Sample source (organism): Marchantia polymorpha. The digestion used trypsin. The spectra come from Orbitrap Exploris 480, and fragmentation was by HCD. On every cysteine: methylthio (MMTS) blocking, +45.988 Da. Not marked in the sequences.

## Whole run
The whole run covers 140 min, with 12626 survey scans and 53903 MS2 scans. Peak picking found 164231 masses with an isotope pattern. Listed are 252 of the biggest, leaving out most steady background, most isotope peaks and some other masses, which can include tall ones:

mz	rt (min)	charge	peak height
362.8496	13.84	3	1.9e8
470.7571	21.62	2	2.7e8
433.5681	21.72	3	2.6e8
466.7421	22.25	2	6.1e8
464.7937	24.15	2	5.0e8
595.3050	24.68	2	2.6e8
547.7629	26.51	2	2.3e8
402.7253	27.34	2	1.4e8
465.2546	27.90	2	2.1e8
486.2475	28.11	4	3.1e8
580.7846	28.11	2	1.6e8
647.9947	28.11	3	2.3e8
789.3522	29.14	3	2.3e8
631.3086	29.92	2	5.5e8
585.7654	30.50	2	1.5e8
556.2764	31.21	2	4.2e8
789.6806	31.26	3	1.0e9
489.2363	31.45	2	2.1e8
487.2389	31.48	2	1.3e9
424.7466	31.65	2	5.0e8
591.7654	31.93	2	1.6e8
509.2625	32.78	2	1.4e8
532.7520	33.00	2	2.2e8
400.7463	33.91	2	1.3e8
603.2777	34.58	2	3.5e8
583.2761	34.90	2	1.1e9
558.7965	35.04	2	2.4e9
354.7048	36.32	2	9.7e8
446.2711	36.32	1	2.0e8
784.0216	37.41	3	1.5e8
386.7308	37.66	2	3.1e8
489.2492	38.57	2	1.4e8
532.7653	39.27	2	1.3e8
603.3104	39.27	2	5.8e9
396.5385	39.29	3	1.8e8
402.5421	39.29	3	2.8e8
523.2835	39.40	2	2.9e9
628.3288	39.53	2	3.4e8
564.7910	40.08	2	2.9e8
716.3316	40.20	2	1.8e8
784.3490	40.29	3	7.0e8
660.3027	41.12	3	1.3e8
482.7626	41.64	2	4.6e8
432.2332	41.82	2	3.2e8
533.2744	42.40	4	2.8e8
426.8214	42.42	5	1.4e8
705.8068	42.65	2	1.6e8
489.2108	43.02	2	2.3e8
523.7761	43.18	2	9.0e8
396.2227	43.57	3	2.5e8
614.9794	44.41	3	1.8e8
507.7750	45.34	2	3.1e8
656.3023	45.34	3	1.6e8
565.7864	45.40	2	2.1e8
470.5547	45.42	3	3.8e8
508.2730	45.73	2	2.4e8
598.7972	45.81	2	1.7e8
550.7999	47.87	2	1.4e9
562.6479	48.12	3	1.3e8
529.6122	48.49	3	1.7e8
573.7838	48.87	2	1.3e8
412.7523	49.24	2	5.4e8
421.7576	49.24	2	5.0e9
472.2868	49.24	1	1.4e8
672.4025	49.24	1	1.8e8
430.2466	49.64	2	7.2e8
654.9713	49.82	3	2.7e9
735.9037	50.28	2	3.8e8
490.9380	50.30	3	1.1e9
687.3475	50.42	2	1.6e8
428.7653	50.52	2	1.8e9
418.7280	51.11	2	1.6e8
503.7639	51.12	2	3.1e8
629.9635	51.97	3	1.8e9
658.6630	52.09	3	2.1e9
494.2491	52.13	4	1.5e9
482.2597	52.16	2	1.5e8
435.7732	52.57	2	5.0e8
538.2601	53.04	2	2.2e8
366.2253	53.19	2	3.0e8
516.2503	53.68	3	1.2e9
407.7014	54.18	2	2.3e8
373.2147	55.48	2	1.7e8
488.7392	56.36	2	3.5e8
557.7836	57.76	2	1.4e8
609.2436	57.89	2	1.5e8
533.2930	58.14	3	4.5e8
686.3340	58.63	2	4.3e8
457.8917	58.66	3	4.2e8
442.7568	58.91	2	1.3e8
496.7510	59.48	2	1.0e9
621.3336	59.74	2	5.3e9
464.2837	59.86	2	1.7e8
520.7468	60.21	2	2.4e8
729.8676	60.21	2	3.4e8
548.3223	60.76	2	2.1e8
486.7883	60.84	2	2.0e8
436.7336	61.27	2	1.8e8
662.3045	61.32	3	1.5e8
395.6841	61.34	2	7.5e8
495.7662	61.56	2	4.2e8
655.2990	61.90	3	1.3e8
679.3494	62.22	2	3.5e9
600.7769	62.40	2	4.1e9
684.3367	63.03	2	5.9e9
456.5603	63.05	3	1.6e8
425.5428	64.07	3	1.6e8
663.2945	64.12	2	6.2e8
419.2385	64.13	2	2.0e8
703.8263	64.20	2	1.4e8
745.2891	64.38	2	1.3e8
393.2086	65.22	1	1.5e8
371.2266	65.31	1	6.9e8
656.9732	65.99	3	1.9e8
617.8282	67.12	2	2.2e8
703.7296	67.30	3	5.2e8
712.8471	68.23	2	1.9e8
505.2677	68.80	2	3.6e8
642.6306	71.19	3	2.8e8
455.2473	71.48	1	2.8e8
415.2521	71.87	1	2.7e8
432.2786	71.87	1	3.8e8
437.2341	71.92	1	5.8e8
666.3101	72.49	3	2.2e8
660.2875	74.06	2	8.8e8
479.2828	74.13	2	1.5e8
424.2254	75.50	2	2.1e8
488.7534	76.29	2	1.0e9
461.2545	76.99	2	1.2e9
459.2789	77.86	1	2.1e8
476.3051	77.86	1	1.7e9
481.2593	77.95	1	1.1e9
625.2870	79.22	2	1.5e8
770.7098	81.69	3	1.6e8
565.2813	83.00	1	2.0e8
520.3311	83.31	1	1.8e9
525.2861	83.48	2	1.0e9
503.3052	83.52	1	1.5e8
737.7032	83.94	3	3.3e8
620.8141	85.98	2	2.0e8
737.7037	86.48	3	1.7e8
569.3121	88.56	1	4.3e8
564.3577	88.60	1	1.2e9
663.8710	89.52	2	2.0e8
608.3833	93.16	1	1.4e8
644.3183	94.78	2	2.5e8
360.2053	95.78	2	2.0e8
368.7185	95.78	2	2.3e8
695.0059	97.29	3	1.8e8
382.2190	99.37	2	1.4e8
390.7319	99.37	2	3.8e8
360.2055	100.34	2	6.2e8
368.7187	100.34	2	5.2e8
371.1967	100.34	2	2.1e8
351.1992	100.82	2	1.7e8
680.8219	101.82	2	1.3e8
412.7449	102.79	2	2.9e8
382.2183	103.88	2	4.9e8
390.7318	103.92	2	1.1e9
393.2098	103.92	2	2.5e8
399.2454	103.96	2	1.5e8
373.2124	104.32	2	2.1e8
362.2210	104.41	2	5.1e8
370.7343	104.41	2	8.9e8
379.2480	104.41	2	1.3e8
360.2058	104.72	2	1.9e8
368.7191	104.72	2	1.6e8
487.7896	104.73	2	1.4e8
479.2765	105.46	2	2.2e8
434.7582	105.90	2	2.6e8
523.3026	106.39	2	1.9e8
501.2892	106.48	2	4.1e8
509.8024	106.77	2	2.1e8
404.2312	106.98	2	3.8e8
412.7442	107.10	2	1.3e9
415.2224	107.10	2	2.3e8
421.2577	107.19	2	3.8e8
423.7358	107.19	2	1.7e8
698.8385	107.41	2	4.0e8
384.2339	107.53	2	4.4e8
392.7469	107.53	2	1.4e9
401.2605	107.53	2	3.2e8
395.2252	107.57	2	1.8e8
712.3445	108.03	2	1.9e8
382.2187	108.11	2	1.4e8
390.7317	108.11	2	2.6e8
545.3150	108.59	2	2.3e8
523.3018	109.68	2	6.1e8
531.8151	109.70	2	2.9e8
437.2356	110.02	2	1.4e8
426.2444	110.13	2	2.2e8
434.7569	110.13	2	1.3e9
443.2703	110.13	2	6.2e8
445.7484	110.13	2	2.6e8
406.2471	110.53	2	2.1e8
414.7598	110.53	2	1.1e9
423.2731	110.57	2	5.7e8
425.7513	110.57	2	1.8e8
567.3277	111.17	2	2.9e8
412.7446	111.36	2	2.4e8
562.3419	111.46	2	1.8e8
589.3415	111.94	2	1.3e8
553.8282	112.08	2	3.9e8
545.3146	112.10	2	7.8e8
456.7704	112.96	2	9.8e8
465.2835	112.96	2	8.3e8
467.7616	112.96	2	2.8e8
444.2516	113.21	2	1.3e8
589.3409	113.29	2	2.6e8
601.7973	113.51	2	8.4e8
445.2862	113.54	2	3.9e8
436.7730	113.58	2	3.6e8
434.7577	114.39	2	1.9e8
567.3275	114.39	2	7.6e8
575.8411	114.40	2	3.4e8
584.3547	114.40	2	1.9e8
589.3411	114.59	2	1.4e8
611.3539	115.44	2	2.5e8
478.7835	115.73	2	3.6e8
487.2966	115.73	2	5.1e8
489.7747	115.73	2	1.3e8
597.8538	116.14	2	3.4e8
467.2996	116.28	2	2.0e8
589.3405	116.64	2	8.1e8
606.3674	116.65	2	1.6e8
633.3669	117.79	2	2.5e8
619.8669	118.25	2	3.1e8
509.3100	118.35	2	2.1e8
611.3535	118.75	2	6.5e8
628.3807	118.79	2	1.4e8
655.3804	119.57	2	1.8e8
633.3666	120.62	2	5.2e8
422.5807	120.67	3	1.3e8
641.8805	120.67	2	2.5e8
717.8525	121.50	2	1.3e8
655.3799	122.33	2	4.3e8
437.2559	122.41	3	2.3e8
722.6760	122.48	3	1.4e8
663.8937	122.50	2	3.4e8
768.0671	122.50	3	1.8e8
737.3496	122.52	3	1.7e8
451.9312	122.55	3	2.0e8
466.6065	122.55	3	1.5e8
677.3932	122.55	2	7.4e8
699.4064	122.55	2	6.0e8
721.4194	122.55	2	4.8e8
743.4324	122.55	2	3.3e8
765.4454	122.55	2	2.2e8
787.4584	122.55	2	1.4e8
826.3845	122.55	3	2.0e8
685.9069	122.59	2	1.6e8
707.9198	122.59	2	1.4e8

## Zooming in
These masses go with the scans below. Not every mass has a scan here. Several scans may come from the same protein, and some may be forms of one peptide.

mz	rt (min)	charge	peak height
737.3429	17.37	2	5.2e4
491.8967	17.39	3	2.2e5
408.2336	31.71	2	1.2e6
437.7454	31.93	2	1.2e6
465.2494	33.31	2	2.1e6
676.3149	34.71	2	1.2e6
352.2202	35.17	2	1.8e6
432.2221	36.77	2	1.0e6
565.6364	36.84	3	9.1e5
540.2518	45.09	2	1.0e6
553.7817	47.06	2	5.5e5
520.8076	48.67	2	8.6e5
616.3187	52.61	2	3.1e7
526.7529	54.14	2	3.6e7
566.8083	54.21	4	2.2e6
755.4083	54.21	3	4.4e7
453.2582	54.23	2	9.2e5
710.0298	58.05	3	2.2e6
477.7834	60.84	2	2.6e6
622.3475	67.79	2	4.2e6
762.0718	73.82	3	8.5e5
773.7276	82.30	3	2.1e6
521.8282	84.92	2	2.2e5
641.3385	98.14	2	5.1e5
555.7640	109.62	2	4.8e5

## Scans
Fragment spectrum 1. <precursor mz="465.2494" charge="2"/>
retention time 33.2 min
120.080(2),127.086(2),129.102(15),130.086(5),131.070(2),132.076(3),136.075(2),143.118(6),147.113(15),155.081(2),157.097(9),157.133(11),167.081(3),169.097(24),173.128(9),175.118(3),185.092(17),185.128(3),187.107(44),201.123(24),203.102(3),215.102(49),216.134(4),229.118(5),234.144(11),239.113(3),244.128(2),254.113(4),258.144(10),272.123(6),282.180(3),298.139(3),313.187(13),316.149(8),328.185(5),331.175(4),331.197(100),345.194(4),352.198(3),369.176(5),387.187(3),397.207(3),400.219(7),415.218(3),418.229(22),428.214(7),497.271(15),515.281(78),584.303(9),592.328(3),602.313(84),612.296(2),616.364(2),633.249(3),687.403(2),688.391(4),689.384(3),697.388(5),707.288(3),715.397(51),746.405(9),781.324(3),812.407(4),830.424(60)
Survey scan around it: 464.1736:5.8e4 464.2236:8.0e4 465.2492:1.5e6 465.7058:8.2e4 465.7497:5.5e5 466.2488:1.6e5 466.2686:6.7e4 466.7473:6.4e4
Plausible peptides:
#1 VDISPSPSK: 0.99
From: DNA polymerase V (AXG93_1513s1160, A0A176W9J4)
Peak assignments:
147.11 y1 +K
234.14 y2 +S
331.20 y3 +P
418.23 y4 +S
515.28 y5 +P
258.14 y5^2
602.31 y6 +S
715.40 y7 +I
830.42 y8 +D
215.10 b2 +VD
328.19 b3 +I
415.22 b4 +S
129.10 y1-H2O
130.09 y1-NH3
216.13 y2-H2O
313.19 y3-H2O
400.22 y4-H2O
497.27 y5-H2O
584.30 y6-H2O
697.39 y7-H2O
812.41 y8-H2O
397.21 b4-H2O
187.11 a2
157.10 internal SP-CO
167.08 internal SP-H2O
173.13 internal IS-CO
185.09 internal SP
201.12 internal IS
229.12 internal DI
254.11 internal SPS-H2O
272.12 internal SPS
298.14 internal DIS-H2O
316.15 internal DIS
369.18 internal SPSP

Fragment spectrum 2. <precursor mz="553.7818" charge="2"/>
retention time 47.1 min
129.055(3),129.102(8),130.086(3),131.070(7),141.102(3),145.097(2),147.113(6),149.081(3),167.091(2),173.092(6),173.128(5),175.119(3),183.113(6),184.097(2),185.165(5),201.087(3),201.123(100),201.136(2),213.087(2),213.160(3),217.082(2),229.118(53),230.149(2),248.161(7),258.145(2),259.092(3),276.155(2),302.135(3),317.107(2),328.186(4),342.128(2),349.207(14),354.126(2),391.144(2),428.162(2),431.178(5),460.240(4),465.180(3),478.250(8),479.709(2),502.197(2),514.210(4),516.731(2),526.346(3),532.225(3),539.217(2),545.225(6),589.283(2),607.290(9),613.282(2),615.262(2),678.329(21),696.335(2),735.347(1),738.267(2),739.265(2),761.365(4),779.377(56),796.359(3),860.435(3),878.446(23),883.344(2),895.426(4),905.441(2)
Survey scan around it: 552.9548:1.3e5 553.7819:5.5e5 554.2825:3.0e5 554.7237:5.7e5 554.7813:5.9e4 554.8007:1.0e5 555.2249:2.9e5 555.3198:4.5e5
Plausible peptides:
#1 DLVTAEETTK: 0.99
From: ZZ-type domain-containing protein (AXG93_4368s2420, A0A176VZR7)
Peak assignments:
147.11 y1 +K
248.16 y2 +T
349.21 y3 +T
478.25 y4 +E
607.29 y5 +E
678.33 y6 +A
779.38 y7 +T
878.45 y8 +V
229.12 b2 +DL
328.19 b3 +V
129.10 y1-H2O
130.09 y1-NH3
230.15 y2-H2O
460.24 y4-H2O
589.28 y5-H2O
761.37 y7-H2O
860.44 y8-H2O
201.12 a2
145.10 internal TA-CO
173.09 internal TA
185.17 internal LV-CO
201.09 internal AE
213.16 internal LV
259.09 internal EE
302.14 internal TAE
431.18 internal TAEE

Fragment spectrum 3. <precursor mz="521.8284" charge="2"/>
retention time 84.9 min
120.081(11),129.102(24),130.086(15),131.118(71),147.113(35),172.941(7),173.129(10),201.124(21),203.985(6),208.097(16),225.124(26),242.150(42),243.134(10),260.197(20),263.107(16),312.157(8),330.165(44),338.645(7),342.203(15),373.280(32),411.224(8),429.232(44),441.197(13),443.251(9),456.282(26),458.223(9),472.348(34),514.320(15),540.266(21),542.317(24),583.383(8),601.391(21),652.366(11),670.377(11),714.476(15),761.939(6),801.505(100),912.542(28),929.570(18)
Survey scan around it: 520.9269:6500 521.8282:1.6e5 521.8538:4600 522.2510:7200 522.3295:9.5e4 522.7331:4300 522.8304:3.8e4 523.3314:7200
Plausible peptides:
#1 IQSLEVLLK: 0.99
From: ZZ-type domain-containing protein (AXG93_4368s2420, A0A176VZR7)
Peak assignments:
147.11 y1 +K
260.20 y2 +L
373.28 y3 +L
472.35 y4 +V
601.39 y5 +E
714.48 y6 +L
801.51 y7 +S
929.57 y8 +Q
242.15 b2 +IQ
670.38 b6
129.10 y1-H2O
130.09 y1-NH3
583.38 y5-H2O
912.54 y8-NH3
456.28 y8-H2O^2
225.12 b2-NH3
312.16 b3-NH3
652.37 b6-H2O
173.13 internal SL-CO
201.12 internal SL
243.13 internal LE
330.17 internal SLE
342.20 internal LEV
429.23 internal SLEV
458.22 internal QSLE

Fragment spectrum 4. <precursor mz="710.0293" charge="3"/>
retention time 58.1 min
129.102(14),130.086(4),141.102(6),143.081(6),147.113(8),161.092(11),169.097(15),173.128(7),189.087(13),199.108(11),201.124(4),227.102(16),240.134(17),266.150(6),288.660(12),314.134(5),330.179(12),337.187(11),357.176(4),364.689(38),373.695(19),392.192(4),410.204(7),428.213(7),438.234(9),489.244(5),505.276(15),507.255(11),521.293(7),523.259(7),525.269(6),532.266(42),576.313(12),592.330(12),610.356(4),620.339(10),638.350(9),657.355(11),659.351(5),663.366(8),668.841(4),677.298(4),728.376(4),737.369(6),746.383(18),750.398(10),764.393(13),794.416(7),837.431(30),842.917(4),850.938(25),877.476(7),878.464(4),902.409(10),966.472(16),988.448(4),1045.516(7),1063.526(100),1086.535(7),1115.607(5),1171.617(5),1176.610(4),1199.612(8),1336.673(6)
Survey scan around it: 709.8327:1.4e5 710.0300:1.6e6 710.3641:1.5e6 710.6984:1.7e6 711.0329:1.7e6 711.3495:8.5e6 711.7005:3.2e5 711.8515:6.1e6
Plausible peptides:
#1 STPAAPPAATSLPESSAATTTAK: 0.99
From: Membrane insertase YidC/Oxa/ALB C-terminal domain-containing protein (AXG93_1193s1020, A0A176WNI3)
Peak assignments:
147.11 y1 +K
521.29 y5
592.33 y6 +A
663.37 y7 +A
750.40 y8 +S
837.43 y9 +S
966.47 y10 +E
1063.53 y11 +P
532.27 y11^2
1176.61 y12 +L
850.94 y18^2
189.09 b2 +ST
357.18 b4 +PA
428.21 b5 +A
525.27 b6 +P
764.39 b9 +PAA
129.10 y1-H2O
130.09 y1-NH3
201.12 y2-NH3
1045.52 y11-H2O
523.26 y11-H2O^2
410.20 b5-H2O
507.26 b6-H2O
746.38 b9-H2O
161.09 a2
141.10 internal PA-CO
143.08 internal AA
169.10 internal PA
199.11 internal TP
227.10 internal PE
240.13 internal PAA
266.15 internal APP
314.13 internal PES
337.19 internal PAAP
438.23 internal PPAAT
505.28 internal PAAPPA
Probably co-isolated: RDQNYPGAIAIHHPNVAEK (3+), giving y6 657.36, b5 677.30, y7 794.42, b8 902.41, b10 1086.54, b11 1199.61, b12 1336.67

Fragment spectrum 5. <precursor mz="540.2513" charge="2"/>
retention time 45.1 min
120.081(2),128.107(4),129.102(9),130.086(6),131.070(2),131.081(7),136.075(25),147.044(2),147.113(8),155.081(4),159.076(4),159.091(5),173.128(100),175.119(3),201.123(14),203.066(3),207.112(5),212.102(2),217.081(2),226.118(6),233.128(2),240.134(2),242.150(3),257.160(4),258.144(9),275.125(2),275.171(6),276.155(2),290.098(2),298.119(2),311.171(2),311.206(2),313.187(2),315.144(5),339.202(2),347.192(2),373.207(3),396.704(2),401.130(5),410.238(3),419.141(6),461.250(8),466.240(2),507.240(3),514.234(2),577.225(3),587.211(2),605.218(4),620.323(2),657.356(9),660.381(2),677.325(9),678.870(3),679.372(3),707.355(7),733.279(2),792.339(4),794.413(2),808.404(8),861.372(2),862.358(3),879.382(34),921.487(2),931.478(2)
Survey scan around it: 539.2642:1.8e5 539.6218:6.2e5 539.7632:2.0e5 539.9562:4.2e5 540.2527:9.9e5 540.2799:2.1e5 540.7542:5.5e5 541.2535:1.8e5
Plausible peptides:
#1 SISDSEWQK: 0.99
From: Peptide-methionine (R)-S-oxide reductase (Mp_7g06110, A0AAF6BWN3)
Peak assignments:
147.11 y1 +K
275.17 y2 +Q
461.25 y3 +W
677.33 y5 +SE
879.38 y7 +SD
201.12 b2 +SI
129.10 y1-H2O
130.09 y1-NH3
257.16 y2-H2O
258.14 y2-NH3
861.37 y7-H2O
862.36 y7-NH3
173.13 a2
203.07 internal SD
217.08 internal SE
290.10 internal SDS
315.14 internal WQ
419.14 internal SDSE
159.09 imm(W)

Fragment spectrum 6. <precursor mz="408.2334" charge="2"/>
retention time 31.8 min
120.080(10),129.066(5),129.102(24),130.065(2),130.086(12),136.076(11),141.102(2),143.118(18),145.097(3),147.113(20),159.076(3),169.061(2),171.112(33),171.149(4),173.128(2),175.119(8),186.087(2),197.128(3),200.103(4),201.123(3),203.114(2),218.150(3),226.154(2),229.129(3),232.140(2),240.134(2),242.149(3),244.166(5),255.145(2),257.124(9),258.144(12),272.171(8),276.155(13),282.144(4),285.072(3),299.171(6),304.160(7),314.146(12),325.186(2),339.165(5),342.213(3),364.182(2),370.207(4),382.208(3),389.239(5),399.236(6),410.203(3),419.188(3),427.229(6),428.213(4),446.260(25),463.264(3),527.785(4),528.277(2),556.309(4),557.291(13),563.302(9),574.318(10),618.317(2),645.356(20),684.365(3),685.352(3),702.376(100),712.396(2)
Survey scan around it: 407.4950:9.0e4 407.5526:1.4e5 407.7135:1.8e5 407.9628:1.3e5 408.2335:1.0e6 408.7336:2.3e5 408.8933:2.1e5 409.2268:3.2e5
Plausible peptides:
#1 LGAQGLEK: 0.99
From: DNA polymerase V (AXG93_1513s1160, A0A176W9J4)
Peak assignments:
147.11 y1 +K
276.16 y2 +E
389.24 y3 +L
446.26 y4 +G
574.32 y5 +Q
645.36 y6 +A
702.38 y7 +G
171.11 b2 +LG
242.15 b3 +A
370.21 b4 +Q
427.23 b5 +G
129.10 y1-H2O
130.09 y1-NH3
258.14 y2-H2O
556.31 y5-H2O
557.29 y5-NH3
684.37 y7-H2O
685.35 y7-NH3
410.20 b5-NH3
143.12 a2
342.21 a4
399.24 a5
129.07 internal GA
186.09 internal QG
200.10 internal AQ
257.12 internal GAQ
299.17 internal QGL
314.15 internal GAQG
428.21 internal QGLE

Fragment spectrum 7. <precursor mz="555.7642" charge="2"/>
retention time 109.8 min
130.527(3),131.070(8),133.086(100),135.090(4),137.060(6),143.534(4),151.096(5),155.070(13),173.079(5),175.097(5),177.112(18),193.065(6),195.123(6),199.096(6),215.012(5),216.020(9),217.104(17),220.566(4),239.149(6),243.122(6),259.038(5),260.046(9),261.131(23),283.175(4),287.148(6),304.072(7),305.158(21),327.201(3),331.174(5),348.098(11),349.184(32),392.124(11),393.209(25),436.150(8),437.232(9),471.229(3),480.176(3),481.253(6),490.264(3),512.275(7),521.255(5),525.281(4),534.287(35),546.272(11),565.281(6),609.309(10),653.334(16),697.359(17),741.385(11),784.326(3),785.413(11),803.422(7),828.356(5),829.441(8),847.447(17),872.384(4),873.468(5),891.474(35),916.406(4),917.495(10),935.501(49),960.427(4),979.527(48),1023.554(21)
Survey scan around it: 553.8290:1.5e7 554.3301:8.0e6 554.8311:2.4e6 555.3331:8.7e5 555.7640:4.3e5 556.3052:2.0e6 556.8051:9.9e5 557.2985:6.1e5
Plausible peptides: no peptide assigned

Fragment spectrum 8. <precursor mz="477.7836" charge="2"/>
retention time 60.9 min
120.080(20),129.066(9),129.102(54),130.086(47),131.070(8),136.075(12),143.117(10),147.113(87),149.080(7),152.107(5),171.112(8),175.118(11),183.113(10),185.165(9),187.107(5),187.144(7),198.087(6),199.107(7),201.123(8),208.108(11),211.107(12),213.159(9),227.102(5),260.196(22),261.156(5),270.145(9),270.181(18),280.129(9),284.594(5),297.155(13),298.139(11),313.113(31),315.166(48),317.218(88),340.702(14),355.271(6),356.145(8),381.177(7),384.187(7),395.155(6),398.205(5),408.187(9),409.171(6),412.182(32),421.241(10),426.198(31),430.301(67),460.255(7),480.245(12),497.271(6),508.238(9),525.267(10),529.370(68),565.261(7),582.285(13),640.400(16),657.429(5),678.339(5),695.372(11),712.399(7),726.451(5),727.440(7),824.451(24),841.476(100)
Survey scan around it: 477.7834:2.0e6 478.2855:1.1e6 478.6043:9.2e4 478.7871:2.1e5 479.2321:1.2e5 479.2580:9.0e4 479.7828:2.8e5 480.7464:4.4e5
Plausible peptides:
#1 [-17.0265]-QLGSGVLGIK: 0.80
#2 none of these: 0.20
From: Transcription factor MYC/MYB N-terminal domain-containing protein (Mp_7g16430, A0AAF6C0C9), if the peptide is right
Peak assignments:
147.11 y1 +K
260.20 y2 +I
317.22 y3 +G
430.30 y4 +L
529.37 y5 +V
426.20 b5
525.27 b6 +V
695.37 b8 +LG
129.10 y1-H2O
130.09 y1-NH3
408.19 b5-H2O
409.17 b5-NH3
508.24 b6-NH3
678.34 b8-NH3
398.21 a5
497.27 a6
143.12 internal LG-CO
171.11 internal LG
185.17 internal VL-CO
213.16 internal VL
270.18 internal GVL
315.17 internal LGSG

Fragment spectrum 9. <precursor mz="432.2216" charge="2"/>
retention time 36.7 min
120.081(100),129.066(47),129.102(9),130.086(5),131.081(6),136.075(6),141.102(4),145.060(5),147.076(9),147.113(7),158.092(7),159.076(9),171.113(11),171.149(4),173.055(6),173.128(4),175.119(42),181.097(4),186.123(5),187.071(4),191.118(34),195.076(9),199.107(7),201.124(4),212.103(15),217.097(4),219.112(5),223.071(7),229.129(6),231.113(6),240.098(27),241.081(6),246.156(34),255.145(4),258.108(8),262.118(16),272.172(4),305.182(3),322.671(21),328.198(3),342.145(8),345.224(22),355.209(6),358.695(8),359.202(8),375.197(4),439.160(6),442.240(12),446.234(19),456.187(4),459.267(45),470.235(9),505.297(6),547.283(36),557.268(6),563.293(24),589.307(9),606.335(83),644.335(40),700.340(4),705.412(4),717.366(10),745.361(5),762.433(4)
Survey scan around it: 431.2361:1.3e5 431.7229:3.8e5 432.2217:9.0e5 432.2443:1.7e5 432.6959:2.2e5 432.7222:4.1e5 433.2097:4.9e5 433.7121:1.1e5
Plausible peptides:
#1 EQFNVAR: 0.99
From: Peptide-methionine (R)-S-oxide reductase (Mp_7g06110, A0AAF6BWN3)
Peak assignments:
175.12 y1 +R
246.16 y2 +A
345.22 y3 +V
459.27 y4 +N
606.34 y5 +F
258.11 b2 +EQ
158.09 y1-NH3
229.13 y2-NH3
328.20 y3-NH3
442.24 y4-NH3
589.31 y5-NH3
717.37 y6-NH3
240.10 b2-H2O
241.08 b2-NH3
171.11 internal VA
262.12 internal FN
120.08 imm(F)

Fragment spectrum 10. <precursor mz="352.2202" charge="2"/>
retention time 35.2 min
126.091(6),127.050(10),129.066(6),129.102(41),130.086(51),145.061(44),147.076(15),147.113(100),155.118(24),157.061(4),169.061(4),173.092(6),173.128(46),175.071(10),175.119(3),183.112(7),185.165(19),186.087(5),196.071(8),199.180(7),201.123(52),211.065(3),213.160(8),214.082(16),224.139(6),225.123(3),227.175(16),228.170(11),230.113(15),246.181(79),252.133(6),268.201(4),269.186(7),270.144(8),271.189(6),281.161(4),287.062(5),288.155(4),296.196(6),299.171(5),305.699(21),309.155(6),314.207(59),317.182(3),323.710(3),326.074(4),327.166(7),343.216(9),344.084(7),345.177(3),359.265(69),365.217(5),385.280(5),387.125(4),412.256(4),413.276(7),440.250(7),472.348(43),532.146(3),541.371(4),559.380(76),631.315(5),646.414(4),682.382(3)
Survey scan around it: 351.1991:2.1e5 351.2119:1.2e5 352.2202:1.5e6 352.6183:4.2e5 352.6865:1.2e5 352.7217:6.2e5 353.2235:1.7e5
Plausible peptides:
#1 GSSLLVK: 0.99
From: DNA polymerase V (AXG93_1513s1160, A0A176W9J4)
Peak assignments:
147.11 y1 +K
246.18 y2 +V
359.27 y3 +L
472.35 y4 +L
559.38 y5 +S
646.41 y6 +S
323.71 y6^2
145.06 b2 +GS
345.18 b4 +SL
129.10 y1-H2O
130.09 y1-NH3
228.17 y2-H2O
541.37 y5-H2O
271.19 y5-H2O^2
127.05 b2-H2O
214.08 b3-H2O
327.17 b4-H2O
440.25 b5-H2O
317.18 a4
343.22 precursor-H2O^2
147.08 internal SS-CO
157.06 internal SS-H2O
173.13 internal SL-CO
175.07 internal SS
183.11 internal SL-H2O
185.17 internal LV-CO
199.18 internal LL-CO
201.12 internal SL
213.16 internal LV
227.18 internal LL
270.14 internal SSL-H2O
288.16 internal SSL
296.20 internal SLL-H2O
314.21 internal SLL
413.28 internal SLLV

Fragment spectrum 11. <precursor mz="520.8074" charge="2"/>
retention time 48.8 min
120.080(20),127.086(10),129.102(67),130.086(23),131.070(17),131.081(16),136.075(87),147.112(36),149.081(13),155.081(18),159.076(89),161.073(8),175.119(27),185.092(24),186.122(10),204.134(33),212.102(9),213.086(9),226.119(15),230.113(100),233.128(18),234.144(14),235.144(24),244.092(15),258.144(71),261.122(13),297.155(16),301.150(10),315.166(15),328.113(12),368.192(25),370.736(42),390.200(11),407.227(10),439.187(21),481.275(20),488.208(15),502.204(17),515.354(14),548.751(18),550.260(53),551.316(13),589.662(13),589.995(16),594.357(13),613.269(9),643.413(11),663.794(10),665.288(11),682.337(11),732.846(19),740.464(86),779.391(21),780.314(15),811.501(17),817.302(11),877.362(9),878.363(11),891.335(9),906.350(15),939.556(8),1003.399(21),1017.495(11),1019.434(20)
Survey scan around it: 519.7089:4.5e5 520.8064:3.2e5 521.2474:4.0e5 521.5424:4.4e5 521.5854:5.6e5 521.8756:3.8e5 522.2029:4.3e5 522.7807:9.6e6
Plausible peptides:
#1 TGAAPQAALLK: 0.99
From: ZZ-type domain-containing protein (AXG93_4368s2420, A0A176VZR7)
Peak assignments:
147.11 y1 +K
515.35 y5
643.41 y6 +Q
740.46 y7 +P
370.74 y7^2
811.50 y8 +A
939.56 y10 +GA
159.08 b2 +TG
230.11 b3 +A
301.15 b4 +A
129.10 y1-H2O
130.09 y1-NH3
212.10 b3-H2O
131.08 a2
297.16 internal APQ
368.19 internal AAPQ
481.28 internal PQAAL
594.36 internal PQAALL

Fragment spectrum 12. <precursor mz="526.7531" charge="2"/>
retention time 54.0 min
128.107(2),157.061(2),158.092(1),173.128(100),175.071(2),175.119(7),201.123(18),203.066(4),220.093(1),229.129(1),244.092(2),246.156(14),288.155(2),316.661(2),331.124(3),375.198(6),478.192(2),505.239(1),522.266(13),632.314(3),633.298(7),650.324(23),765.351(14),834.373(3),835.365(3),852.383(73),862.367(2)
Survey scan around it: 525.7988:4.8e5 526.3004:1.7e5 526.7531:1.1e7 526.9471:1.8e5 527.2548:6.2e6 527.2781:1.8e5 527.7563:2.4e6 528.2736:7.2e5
Plausible peptides:
#1 SLSDQFEAR: 0.99
From: Ribosomal protein L19 (AXG93_1062s1260, A0A176W4P0)
Peak assignments:
175.12 y1 +R
246.16 y2 +A
375.20 y3 +E
522.27 y4 +F
650.32 y5 +Q
765.35 y6 +D
852.38 y7 +S
201.12 b2 +SL
288.16 b3 +S
158.09 y1-NH3
229.13 y2-NH3
505.24 y4-NH3
632.31 y5-H2O
633.30 y5-NH3
316.66 y5-H2O^2
834.37 y7-H2O
173.13 a2
175.07 internal SD-CO
203.07 internal SD
244.09 internal DQ
331.12 internal SDQ
478.19 internal SDQF

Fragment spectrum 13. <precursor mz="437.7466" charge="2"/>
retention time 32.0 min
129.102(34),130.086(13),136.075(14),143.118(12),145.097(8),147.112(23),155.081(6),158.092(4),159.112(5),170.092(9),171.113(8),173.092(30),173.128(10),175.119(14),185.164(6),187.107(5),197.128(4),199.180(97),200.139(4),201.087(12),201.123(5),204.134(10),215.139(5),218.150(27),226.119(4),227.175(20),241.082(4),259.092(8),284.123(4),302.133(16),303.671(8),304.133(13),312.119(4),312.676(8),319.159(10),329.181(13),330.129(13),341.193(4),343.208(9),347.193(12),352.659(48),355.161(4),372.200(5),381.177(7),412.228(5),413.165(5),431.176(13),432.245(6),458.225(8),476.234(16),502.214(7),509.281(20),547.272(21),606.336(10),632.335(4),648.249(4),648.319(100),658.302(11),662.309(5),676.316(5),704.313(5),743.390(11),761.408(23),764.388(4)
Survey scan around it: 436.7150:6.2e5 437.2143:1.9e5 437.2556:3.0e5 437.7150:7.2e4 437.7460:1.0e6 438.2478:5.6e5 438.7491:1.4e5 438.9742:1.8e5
Plausible peptides:
#1 LLTAEEAK: 0.99
From: DNA polymerase V (AXG93_1513s1160, A0A176W9J4)
Peak assignments:
147.11 y1 +K
218.15 y2 +A
347.19 y3 +E
476.23 y4 +E
547.27 y5 +A
648.32 y6 +T
761.41 y7 +L
227.18 b2 +LL
129.10 y1-H2O
130.09 y1-NH3
200.14 y2-H2O
201.12 y2-NH3
329.18 y3-H2O
458.23 y4-H2O
743.39 y7-H2O
372.20 y7-H2O^2
199.18 a2
145.10 internal TA-CO
155.08 internal TA-H2O
173.09 internal TA
197.13 internal LT-H2O
201.09 internal AE
215.14 internal LT
241.08 internal EE-H2O
259.09 internal EE
284.12 internal TAE-H2O
302.13 internal TAE
312.12 internal AEE-H2O
330.13 internal AEE
431.18 internal TAEE

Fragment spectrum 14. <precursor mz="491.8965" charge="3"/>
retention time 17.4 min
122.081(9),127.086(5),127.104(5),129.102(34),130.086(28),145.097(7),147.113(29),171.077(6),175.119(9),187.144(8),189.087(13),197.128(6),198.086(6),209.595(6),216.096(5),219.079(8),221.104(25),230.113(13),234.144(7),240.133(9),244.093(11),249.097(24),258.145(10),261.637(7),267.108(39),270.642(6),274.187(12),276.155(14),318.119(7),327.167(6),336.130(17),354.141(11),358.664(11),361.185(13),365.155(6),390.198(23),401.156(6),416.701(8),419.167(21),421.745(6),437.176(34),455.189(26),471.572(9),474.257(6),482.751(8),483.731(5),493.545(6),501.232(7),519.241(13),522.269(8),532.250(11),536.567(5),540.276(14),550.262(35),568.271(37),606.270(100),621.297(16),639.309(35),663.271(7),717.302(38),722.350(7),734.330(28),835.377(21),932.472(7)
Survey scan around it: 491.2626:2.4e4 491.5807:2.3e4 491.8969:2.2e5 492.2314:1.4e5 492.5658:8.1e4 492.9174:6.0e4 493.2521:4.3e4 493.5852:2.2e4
Plausible peptides:
#1 EHSTLATQSENEK: 0.99
From: ZZ-type domain-containing protein (AXG93_4368s2420, A0A176VZR7)
Peak assignments:
147.11 y1 +K
276.16 y2 +E
390.20 y3 +N
519.24 y4 +E
606.27 y5 +S
734.33 y6 +Q
835.38 y7 +T
267.11 b2 +EH
354.14 b3 +S
455.19 b4 +T
568.27 b5 +L
639.31 b6 +A
129.10 y1-H2O
130.09 y1-NH3
258.15 y2-H2O
501.23 y4-H2O
717.30 y6-NH3
358.66 y6-H2O^2
249.10 b2-H2O
336.13 b3-H2O
437.18 b4-H2O
550.26 b5-H2O
621.30 b6-H2O
722.35 b7-H2O
540.28 a5
171.08 internal ST-H2O
189.09 internal ST
198.09 internal QS-H2O
216.10 internal QS
230.11 internal TQ
244.09 internal EN

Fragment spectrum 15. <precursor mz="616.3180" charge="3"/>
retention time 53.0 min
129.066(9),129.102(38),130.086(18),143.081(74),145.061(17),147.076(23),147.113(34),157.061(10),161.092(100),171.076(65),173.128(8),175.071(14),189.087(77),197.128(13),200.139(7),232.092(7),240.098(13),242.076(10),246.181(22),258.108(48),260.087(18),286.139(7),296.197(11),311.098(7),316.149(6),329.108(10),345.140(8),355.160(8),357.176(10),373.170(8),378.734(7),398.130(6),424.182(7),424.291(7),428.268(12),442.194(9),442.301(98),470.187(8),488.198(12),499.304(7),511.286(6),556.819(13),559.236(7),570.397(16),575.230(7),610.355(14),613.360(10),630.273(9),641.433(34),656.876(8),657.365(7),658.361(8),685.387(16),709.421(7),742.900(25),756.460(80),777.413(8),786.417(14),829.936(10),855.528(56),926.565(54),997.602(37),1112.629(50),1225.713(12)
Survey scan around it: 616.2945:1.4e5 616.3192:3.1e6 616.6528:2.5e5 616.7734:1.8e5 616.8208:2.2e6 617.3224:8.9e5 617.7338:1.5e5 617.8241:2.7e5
Plausible peptides:
#1 STSSN[+0.9840]GSLDAAVDAKPVVK: 0.99
From: DNA polymerase V (AXG93_1513s1160, A0A176W9J4)
Peak assignments:
147.11 y1 +K
246.18 y2 +V
173.13 y3^2 +V
442.30 y4 +P
570.40 y5 +K
641.43 y6 +A
756.46 y7 +D
378.73 y7^2
855.53 y8 +V
428.27 y8^2
926.57 y9 +A
997.60 y10 +A
499.30 y10^2
1112.63 y11 +D
556.82 y11^2
1225.71 y12 +L
613.36 y12^2
656.88 y13^2 +S
685.39 y14^2 +G
742.90 y15^2 +N[+0.9840]
786.42 y16^2 +S
829.94 y17^2 +S
189.09 b2 +ST
129.10 y1-H2O
130.09 y1-NH3
424.29 y4-H2O
777.41 y16-H2O^2
171.08 b2-H2O
258.11 b3-H2O
345.14 b4-H2O
161.09 a2
143.08 internal AA
145.06 internal GS
147.08 internal SS-CO
157.06 internal SS-H2O
175.07 internal SS
197.13 internal PV
200.14 internal AK
242.08 internal SN[+0.9840]G-H2O
260.09 internal SN[+0.9840]G
286.14 internal AVD
296.20 internal PVV
316.15 internal SLD
357.18 internal DAAV
373.17 internal N[+0.9840]GSL

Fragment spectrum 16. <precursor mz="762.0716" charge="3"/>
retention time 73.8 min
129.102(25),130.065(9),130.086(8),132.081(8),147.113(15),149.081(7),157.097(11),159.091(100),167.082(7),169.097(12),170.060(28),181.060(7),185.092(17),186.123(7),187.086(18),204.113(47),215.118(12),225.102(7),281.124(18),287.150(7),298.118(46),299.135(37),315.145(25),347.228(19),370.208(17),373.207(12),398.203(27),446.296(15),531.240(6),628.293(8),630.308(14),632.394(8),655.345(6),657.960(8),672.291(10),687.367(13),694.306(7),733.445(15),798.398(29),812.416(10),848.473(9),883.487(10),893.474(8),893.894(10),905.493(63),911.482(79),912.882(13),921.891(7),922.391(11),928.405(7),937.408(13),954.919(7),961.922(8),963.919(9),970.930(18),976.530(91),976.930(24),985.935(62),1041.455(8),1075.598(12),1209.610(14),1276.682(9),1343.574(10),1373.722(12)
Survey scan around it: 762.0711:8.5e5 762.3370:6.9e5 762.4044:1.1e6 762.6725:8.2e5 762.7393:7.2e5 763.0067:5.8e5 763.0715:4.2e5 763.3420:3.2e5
Plausible peptides:
#1 VKADESPALPSNVAGDTSVVSLK: 0.99
From: DNA polymerase V (AXG93_1513s1160, A0A176W9J4)
Peak assignments:
147.11 y1 +K
347.23 y3 +SL
446.30 y4 +V
632.39 y6 +SV
733.45 y7 +T
848.47 y8 +D
905.49 y9 +G
976.53 y10 +A
1075.60 y11 +V
1276.68 y13 +SN
1373.72 y14 +P
687.37 y14^2
630.31 b6
798.40 b8 +PA
911.48 b9 +L
1209.61 b12 +PSN
129.10 y1-H2O
130.09 y1-NH3
893.47 b9-H2O
883.49 a9
281.12 internal PSN-H2O
299.14 internal PSN
373.21 internal SVVS
398.20 internal PSNV

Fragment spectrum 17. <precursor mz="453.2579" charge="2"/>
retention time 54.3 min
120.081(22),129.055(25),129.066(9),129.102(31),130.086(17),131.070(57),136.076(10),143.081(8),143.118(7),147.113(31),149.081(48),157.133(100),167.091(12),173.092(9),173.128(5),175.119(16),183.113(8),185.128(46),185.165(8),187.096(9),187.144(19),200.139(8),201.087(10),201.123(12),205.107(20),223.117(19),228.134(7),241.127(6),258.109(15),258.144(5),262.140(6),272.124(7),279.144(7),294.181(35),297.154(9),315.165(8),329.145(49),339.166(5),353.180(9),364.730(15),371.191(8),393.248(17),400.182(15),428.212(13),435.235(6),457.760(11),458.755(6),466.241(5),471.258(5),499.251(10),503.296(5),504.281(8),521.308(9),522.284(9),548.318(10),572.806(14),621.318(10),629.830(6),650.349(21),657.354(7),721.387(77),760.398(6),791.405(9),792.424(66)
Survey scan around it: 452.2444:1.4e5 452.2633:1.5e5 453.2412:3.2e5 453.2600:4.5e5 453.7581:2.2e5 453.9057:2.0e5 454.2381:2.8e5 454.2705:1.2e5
Plausible peptides:
#1 LAAEQVFK: 0.99
From: DNA polymerase V (AXG93_1513s1160, A0A176W9J4)
Peak assignments:
147.11 y1 +K
294.18 y2 +F
393.25 y3 +V
521.31 y4 +Q
650.35 y5 +E
721.39 y6 +A
792.42 y7 +A
185.13 b2 +LA
129.10 y1-H2O
130.09 y1-NH3
503.30 y4-H2O
504.28 y4-NH3
157.13 a2
143.08 internal AA
173.09 internal AE-CO
200.14 internal QV-CO
201.09 internal AE
228.13 internal QV
258.11 internal EQ
272.12 internal AAE
329.15 internal AEQ
400.18 internal AAEQ
428.21 internal AEQV
120.08 imm(F)

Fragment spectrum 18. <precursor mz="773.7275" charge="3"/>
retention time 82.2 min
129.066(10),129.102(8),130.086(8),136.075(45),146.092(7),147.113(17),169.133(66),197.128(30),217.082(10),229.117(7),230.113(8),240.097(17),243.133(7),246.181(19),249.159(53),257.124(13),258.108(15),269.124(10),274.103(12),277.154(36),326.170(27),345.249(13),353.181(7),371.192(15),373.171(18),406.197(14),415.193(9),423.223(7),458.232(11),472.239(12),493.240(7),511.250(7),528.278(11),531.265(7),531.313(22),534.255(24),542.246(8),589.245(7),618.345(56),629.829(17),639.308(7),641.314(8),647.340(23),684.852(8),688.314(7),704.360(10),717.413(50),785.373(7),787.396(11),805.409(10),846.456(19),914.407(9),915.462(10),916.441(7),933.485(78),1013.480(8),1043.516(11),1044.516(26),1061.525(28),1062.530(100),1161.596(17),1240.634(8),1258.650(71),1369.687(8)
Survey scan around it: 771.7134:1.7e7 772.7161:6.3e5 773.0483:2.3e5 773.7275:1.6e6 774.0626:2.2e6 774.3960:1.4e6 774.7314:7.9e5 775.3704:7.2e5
Plausible peptides: unassigned

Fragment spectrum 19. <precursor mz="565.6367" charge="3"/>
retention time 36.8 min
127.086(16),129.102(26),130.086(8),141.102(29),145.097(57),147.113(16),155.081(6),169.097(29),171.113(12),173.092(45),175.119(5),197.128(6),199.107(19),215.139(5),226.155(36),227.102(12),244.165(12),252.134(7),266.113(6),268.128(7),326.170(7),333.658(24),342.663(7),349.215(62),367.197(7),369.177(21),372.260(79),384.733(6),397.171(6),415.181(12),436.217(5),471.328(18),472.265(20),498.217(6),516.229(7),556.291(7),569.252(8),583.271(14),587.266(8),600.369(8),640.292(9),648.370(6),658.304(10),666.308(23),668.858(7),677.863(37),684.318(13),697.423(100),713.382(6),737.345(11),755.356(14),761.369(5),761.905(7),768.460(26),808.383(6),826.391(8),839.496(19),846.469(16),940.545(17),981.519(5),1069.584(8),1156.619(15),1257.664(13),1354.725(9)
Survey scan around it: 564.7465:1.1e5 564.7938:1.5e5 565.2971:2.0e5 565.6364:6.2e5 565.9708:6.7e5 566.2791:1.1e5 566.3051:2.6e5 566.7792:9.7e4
Plausible peptides:
#1 ATPAPTSETAAPEVPKK: 0.99
From: Ribosomal protein L19 (AXG93_1062s1260, A0A176W4P0)
Peak assignments:
147.11 y1 +K
372.26 y3 +PK
471.33 y4 +V
600.37 y5 +E
697.42 y6 +P
349.22 y6^2
768.46 y7 +A
384.73 y7^2
839.50 y8 +A
940.55 y9 +T
1069.58 y10 +E
1156.62 y11 +S
1257.66 y12 +T
1354.73 y13 +P
677.86 y13^2
713.38 y14^2 +A
761.91 y15^2 +P
173.09 b2 +AT
755.36 b8
129.10 y1-H2O
130.09 y1-NH3
668.86 y13-H2O^2
155.08 b2-H2O
252.13 b3-H2O
737.35 b8-H2O
145.10 a2
141.10 internal PA-CO
169.10 internal PA
171.11 internal TP-CO
197.13 internal VP
199.11 internal TP
226.16 internal PK
227.10 internal PE
326.17 internal PEV
367.20 internal TPAP
369.18 internal AAPE
415.18 internal PTSE
516.23 internal PTSET
583.27 internal PAPTSE
587.27 internal PTSETA

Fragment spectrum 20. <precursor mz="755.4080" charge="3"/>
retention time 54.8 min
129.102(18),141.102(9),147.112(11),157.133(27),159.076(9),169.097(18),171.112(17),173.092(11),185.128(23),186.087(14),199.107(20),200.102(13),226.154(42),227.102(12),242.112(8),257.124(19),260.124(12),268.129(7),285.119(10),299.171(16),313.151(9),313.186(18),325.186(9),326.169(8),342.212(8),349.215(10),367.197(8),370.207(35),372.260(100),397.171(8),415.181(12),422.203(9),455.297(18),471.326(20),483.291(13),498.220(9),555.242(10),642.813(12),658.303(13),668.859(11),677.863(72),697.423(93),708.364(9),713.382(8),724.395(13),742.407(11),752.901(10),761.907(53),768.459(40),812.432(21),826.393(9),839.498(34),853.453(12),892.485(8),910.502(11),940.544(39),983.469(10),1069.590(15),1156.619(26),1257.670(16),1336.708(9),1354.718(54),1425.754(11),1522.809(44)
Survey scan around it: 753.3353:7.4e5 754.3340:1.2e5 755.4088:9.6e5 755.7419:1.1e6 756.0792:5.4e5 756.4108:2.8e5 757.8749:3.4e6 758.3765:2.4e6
Against scan 19, the neutral mass is about 569.31 Da heavier. The peaks in common include scan 19's y9, y10, y11, y12, y13, y13^2, y14^2 and y15^2. Shifted by that mass: that scan's b2 to 742.41 (b8 here).
Plausible peptides:
#1 LAQGISATPAPTSETAAPEVPKK: 0.99
From: Ribosomal protein L19 (AXG93_1062s1260, A0A176W4P0)
Peak assignments:
147.11 y1 +K
372.26 y3 +PK
471.33 y4 +V
697.42 y6 +PE
349.22 y6^2
768.46 y7 +A
839.50 y8 +A
940.54 y9 +T
1069.59 y10 +E
1156.62 y11 +S
1257.67 y12 +T
1354.72 y13 +P
677.86 y13^2
1425.75 y14 +A
713.38 y14^2
1522.81 y15 +P
761.91 y15^2
812.43 y16^2 +T
185.13 b2 +LA
313.19 b3 +Q
370.21 b4 +G
483.29 b5 +I
742.41 b8 +SAT
910.50 b10 +PA
129.10 y1-H2O
1336.71 y13-H2O
668.86 y13-H2O^2
752.90 y15-H2O^2
724.40 b8-H2O
892.49 b10-H2O
157.13 a2
342.21 a4
455.30 a5
141.10 internal PA-CO
159.08 internal SA
169.10 internal PA
171.11 internal GI
173.09 internal AT
186.09 internal QG
199.11 internal TP
200.10 internal AQ
226.15 internal PK
227.10 internal PE
242.11 internal SAT-H2O
257.12 internal AQG
260.12 internal SAT
299.17 internal QGI
326.17 internal PEV
367.20 internal TPAP
415.18 internal PTSE

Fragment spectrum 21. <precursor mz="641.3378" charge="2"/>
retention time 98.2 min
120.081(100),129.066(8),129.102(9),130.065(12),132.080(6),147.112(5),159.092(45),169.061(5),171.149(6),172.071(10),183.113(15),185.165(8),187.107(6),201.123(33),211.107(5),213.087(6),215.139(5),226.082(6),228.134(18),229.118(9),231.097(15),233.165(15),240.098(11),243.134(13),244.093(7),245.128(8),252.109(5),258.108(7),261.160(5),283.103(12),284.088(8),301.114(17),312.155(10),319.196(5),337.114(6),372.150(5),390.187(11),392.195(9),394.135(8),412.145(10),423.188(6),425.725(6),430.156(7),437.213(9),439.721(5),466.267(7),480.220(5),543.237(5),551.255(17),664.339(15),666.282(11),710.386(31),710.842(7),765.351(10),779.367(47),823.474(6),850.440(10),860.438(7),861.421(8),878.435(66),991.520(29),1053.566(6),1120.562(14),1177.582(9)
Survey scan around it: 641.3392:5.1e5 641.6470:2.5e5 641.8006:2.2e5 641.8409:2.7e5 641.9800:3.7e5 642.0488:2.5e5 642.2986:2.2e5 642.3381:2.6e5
Plausible peptides:
#1 EVTELPFFATK: 0.85
#2 none of these: 0.15
From: Malate dehydrogenase (AXG93_3384s1160, A0A176WH29)
Peak assignments:
147.11 y1 +K
319.20 y3 +AT
466.27 y4 +F
710.39 y6 +PF
823.47 y7 +L
1053.57 y9 +TE
229.12 b2 +EV
129.10 y1-H2O
211.11 b2-H2O
312.16 b3-H2O
201.12 a2
392.20 internal PFF
120.08 imm(F)

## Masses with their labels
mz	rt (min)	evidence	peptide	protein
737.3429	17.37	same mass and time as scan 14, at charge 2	EHSTLATQSENEK	ZZ-type domain-containing protein (A0A176VZR7)
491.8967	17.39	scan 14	EHSTLATQSENEK	ZZ-type domain-containing protein (A0A176VZR7)
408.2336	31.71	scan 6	LGAQGLEK	DNA polymerase V (A0A176W9J4)
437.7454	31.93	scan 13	LLTAEEAK	DNA polymerase V (A0A176W9J4)
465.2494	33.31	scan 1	VDISPSPSK	DNA polymerase V (A0A176W9J4)
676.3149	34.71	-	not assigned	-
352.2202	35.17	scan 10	GSSLLVK	DNA polymerase V (A0A176W9J4)
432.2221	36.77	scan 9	EQFNVAR	Peptide-methionine (R)-S-oxide reductase (A0AAF6BWN3)
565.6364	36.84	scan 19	ATPAPTSETAAPEVPKK	Ribosomal protein L19 (A0A176W4P0)
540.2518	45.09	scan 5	SISDSEWQK	Peptide-methionine (R)-S-oxide reductase (A0AAF6BWN3)
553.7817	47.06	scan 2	DLVTAEETTK	ZZ-type domain-containing protein (A0A176VZR7)
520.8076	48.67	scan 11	TGAAPQAALLK	ZZ-type domain-containing protein (A0A176VZR7)
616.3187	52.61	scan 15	STSSN[+0.9840]GSLDAAVDAKPVVK	DNA polymerase V (A0A176W9J4)
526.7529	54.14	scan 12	SLSDQFEAR	Ribosomal protein L19 (A0A176W4P0)
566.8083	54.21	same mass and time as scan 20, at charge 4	LAQGISATPAPTSETAAPEVPKK	Ribosomal protein L19 (A0A176W4P0)
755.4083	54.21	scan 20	LAQGISATPAPTSETAAPEVPKK	Ribosomal protein L19 (A0A176W4P0)
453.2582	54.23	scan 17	LAAEQVFK	DNA polymerase V (A0A176W9J4)
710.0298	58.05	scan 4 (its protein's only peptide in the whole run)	STPAAPPAATSLPESSAATTTAK	Membrane insertase YidC/Oxa/ALB C-terminal domain-containing protein (A0A176WNI3) (rests on one peptide)
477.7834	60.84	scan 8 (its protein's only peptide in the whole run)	[-17.0265]-QLGSGVLGIK (uncertain)	Transcription factor MYC/MYB N-terminal domain-containing protein (A0AAF6C0C9), if the peptide is right (rests on one peptide)
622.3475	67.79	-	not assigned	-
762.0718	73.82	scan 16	VKADESPALPSNVAGDTSVVSLK	DNA polymerase V (A0A176W9J4)
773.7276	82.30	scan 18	not assigned	-
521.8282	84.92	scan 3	IQSLEVLLK	ZZ-type domain-containing protein (A0A176VZR7)
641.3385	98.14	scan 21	EVTELPFFATK	Malate dehydrogenase (A0A176WH29)
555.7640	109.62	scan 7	not assigned	-

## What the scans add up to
- Scans 1, 6, 10, 13, 15, 16 and 17: 7 peptides of DNA polymerase V (AXG93_1513s1160, A0A176W9J4). These scans cover residues 61-69, 103-121, 136-165, 379-386, 838-845 and 1197-1204 of its 1299 residues.
- Scans 2, 3, 11 and 14: 4 peptides of ZZ-type domain-containing protein (AXG93_4368s2420, A0A176VZR7). These scans cover residues 557-569, 958-967, 1016-1024 and 1032-1042 of its 1287 residues.
- Scans 5 and 9: 2 peptides of Peptide-methionine (R)-S-oxide reductase (Mp_7g06110, A0AAF6BWN3). These scans cover residues 98-106 and 111-117 of its 225 residues.
- Scans 12, 19 and 20: 3 peptides of Ribosomal protein L19 (AXG93_1062s1260, A0A176W4P0). These scans cover residues 154-162 and 181-203 of its 206 residues.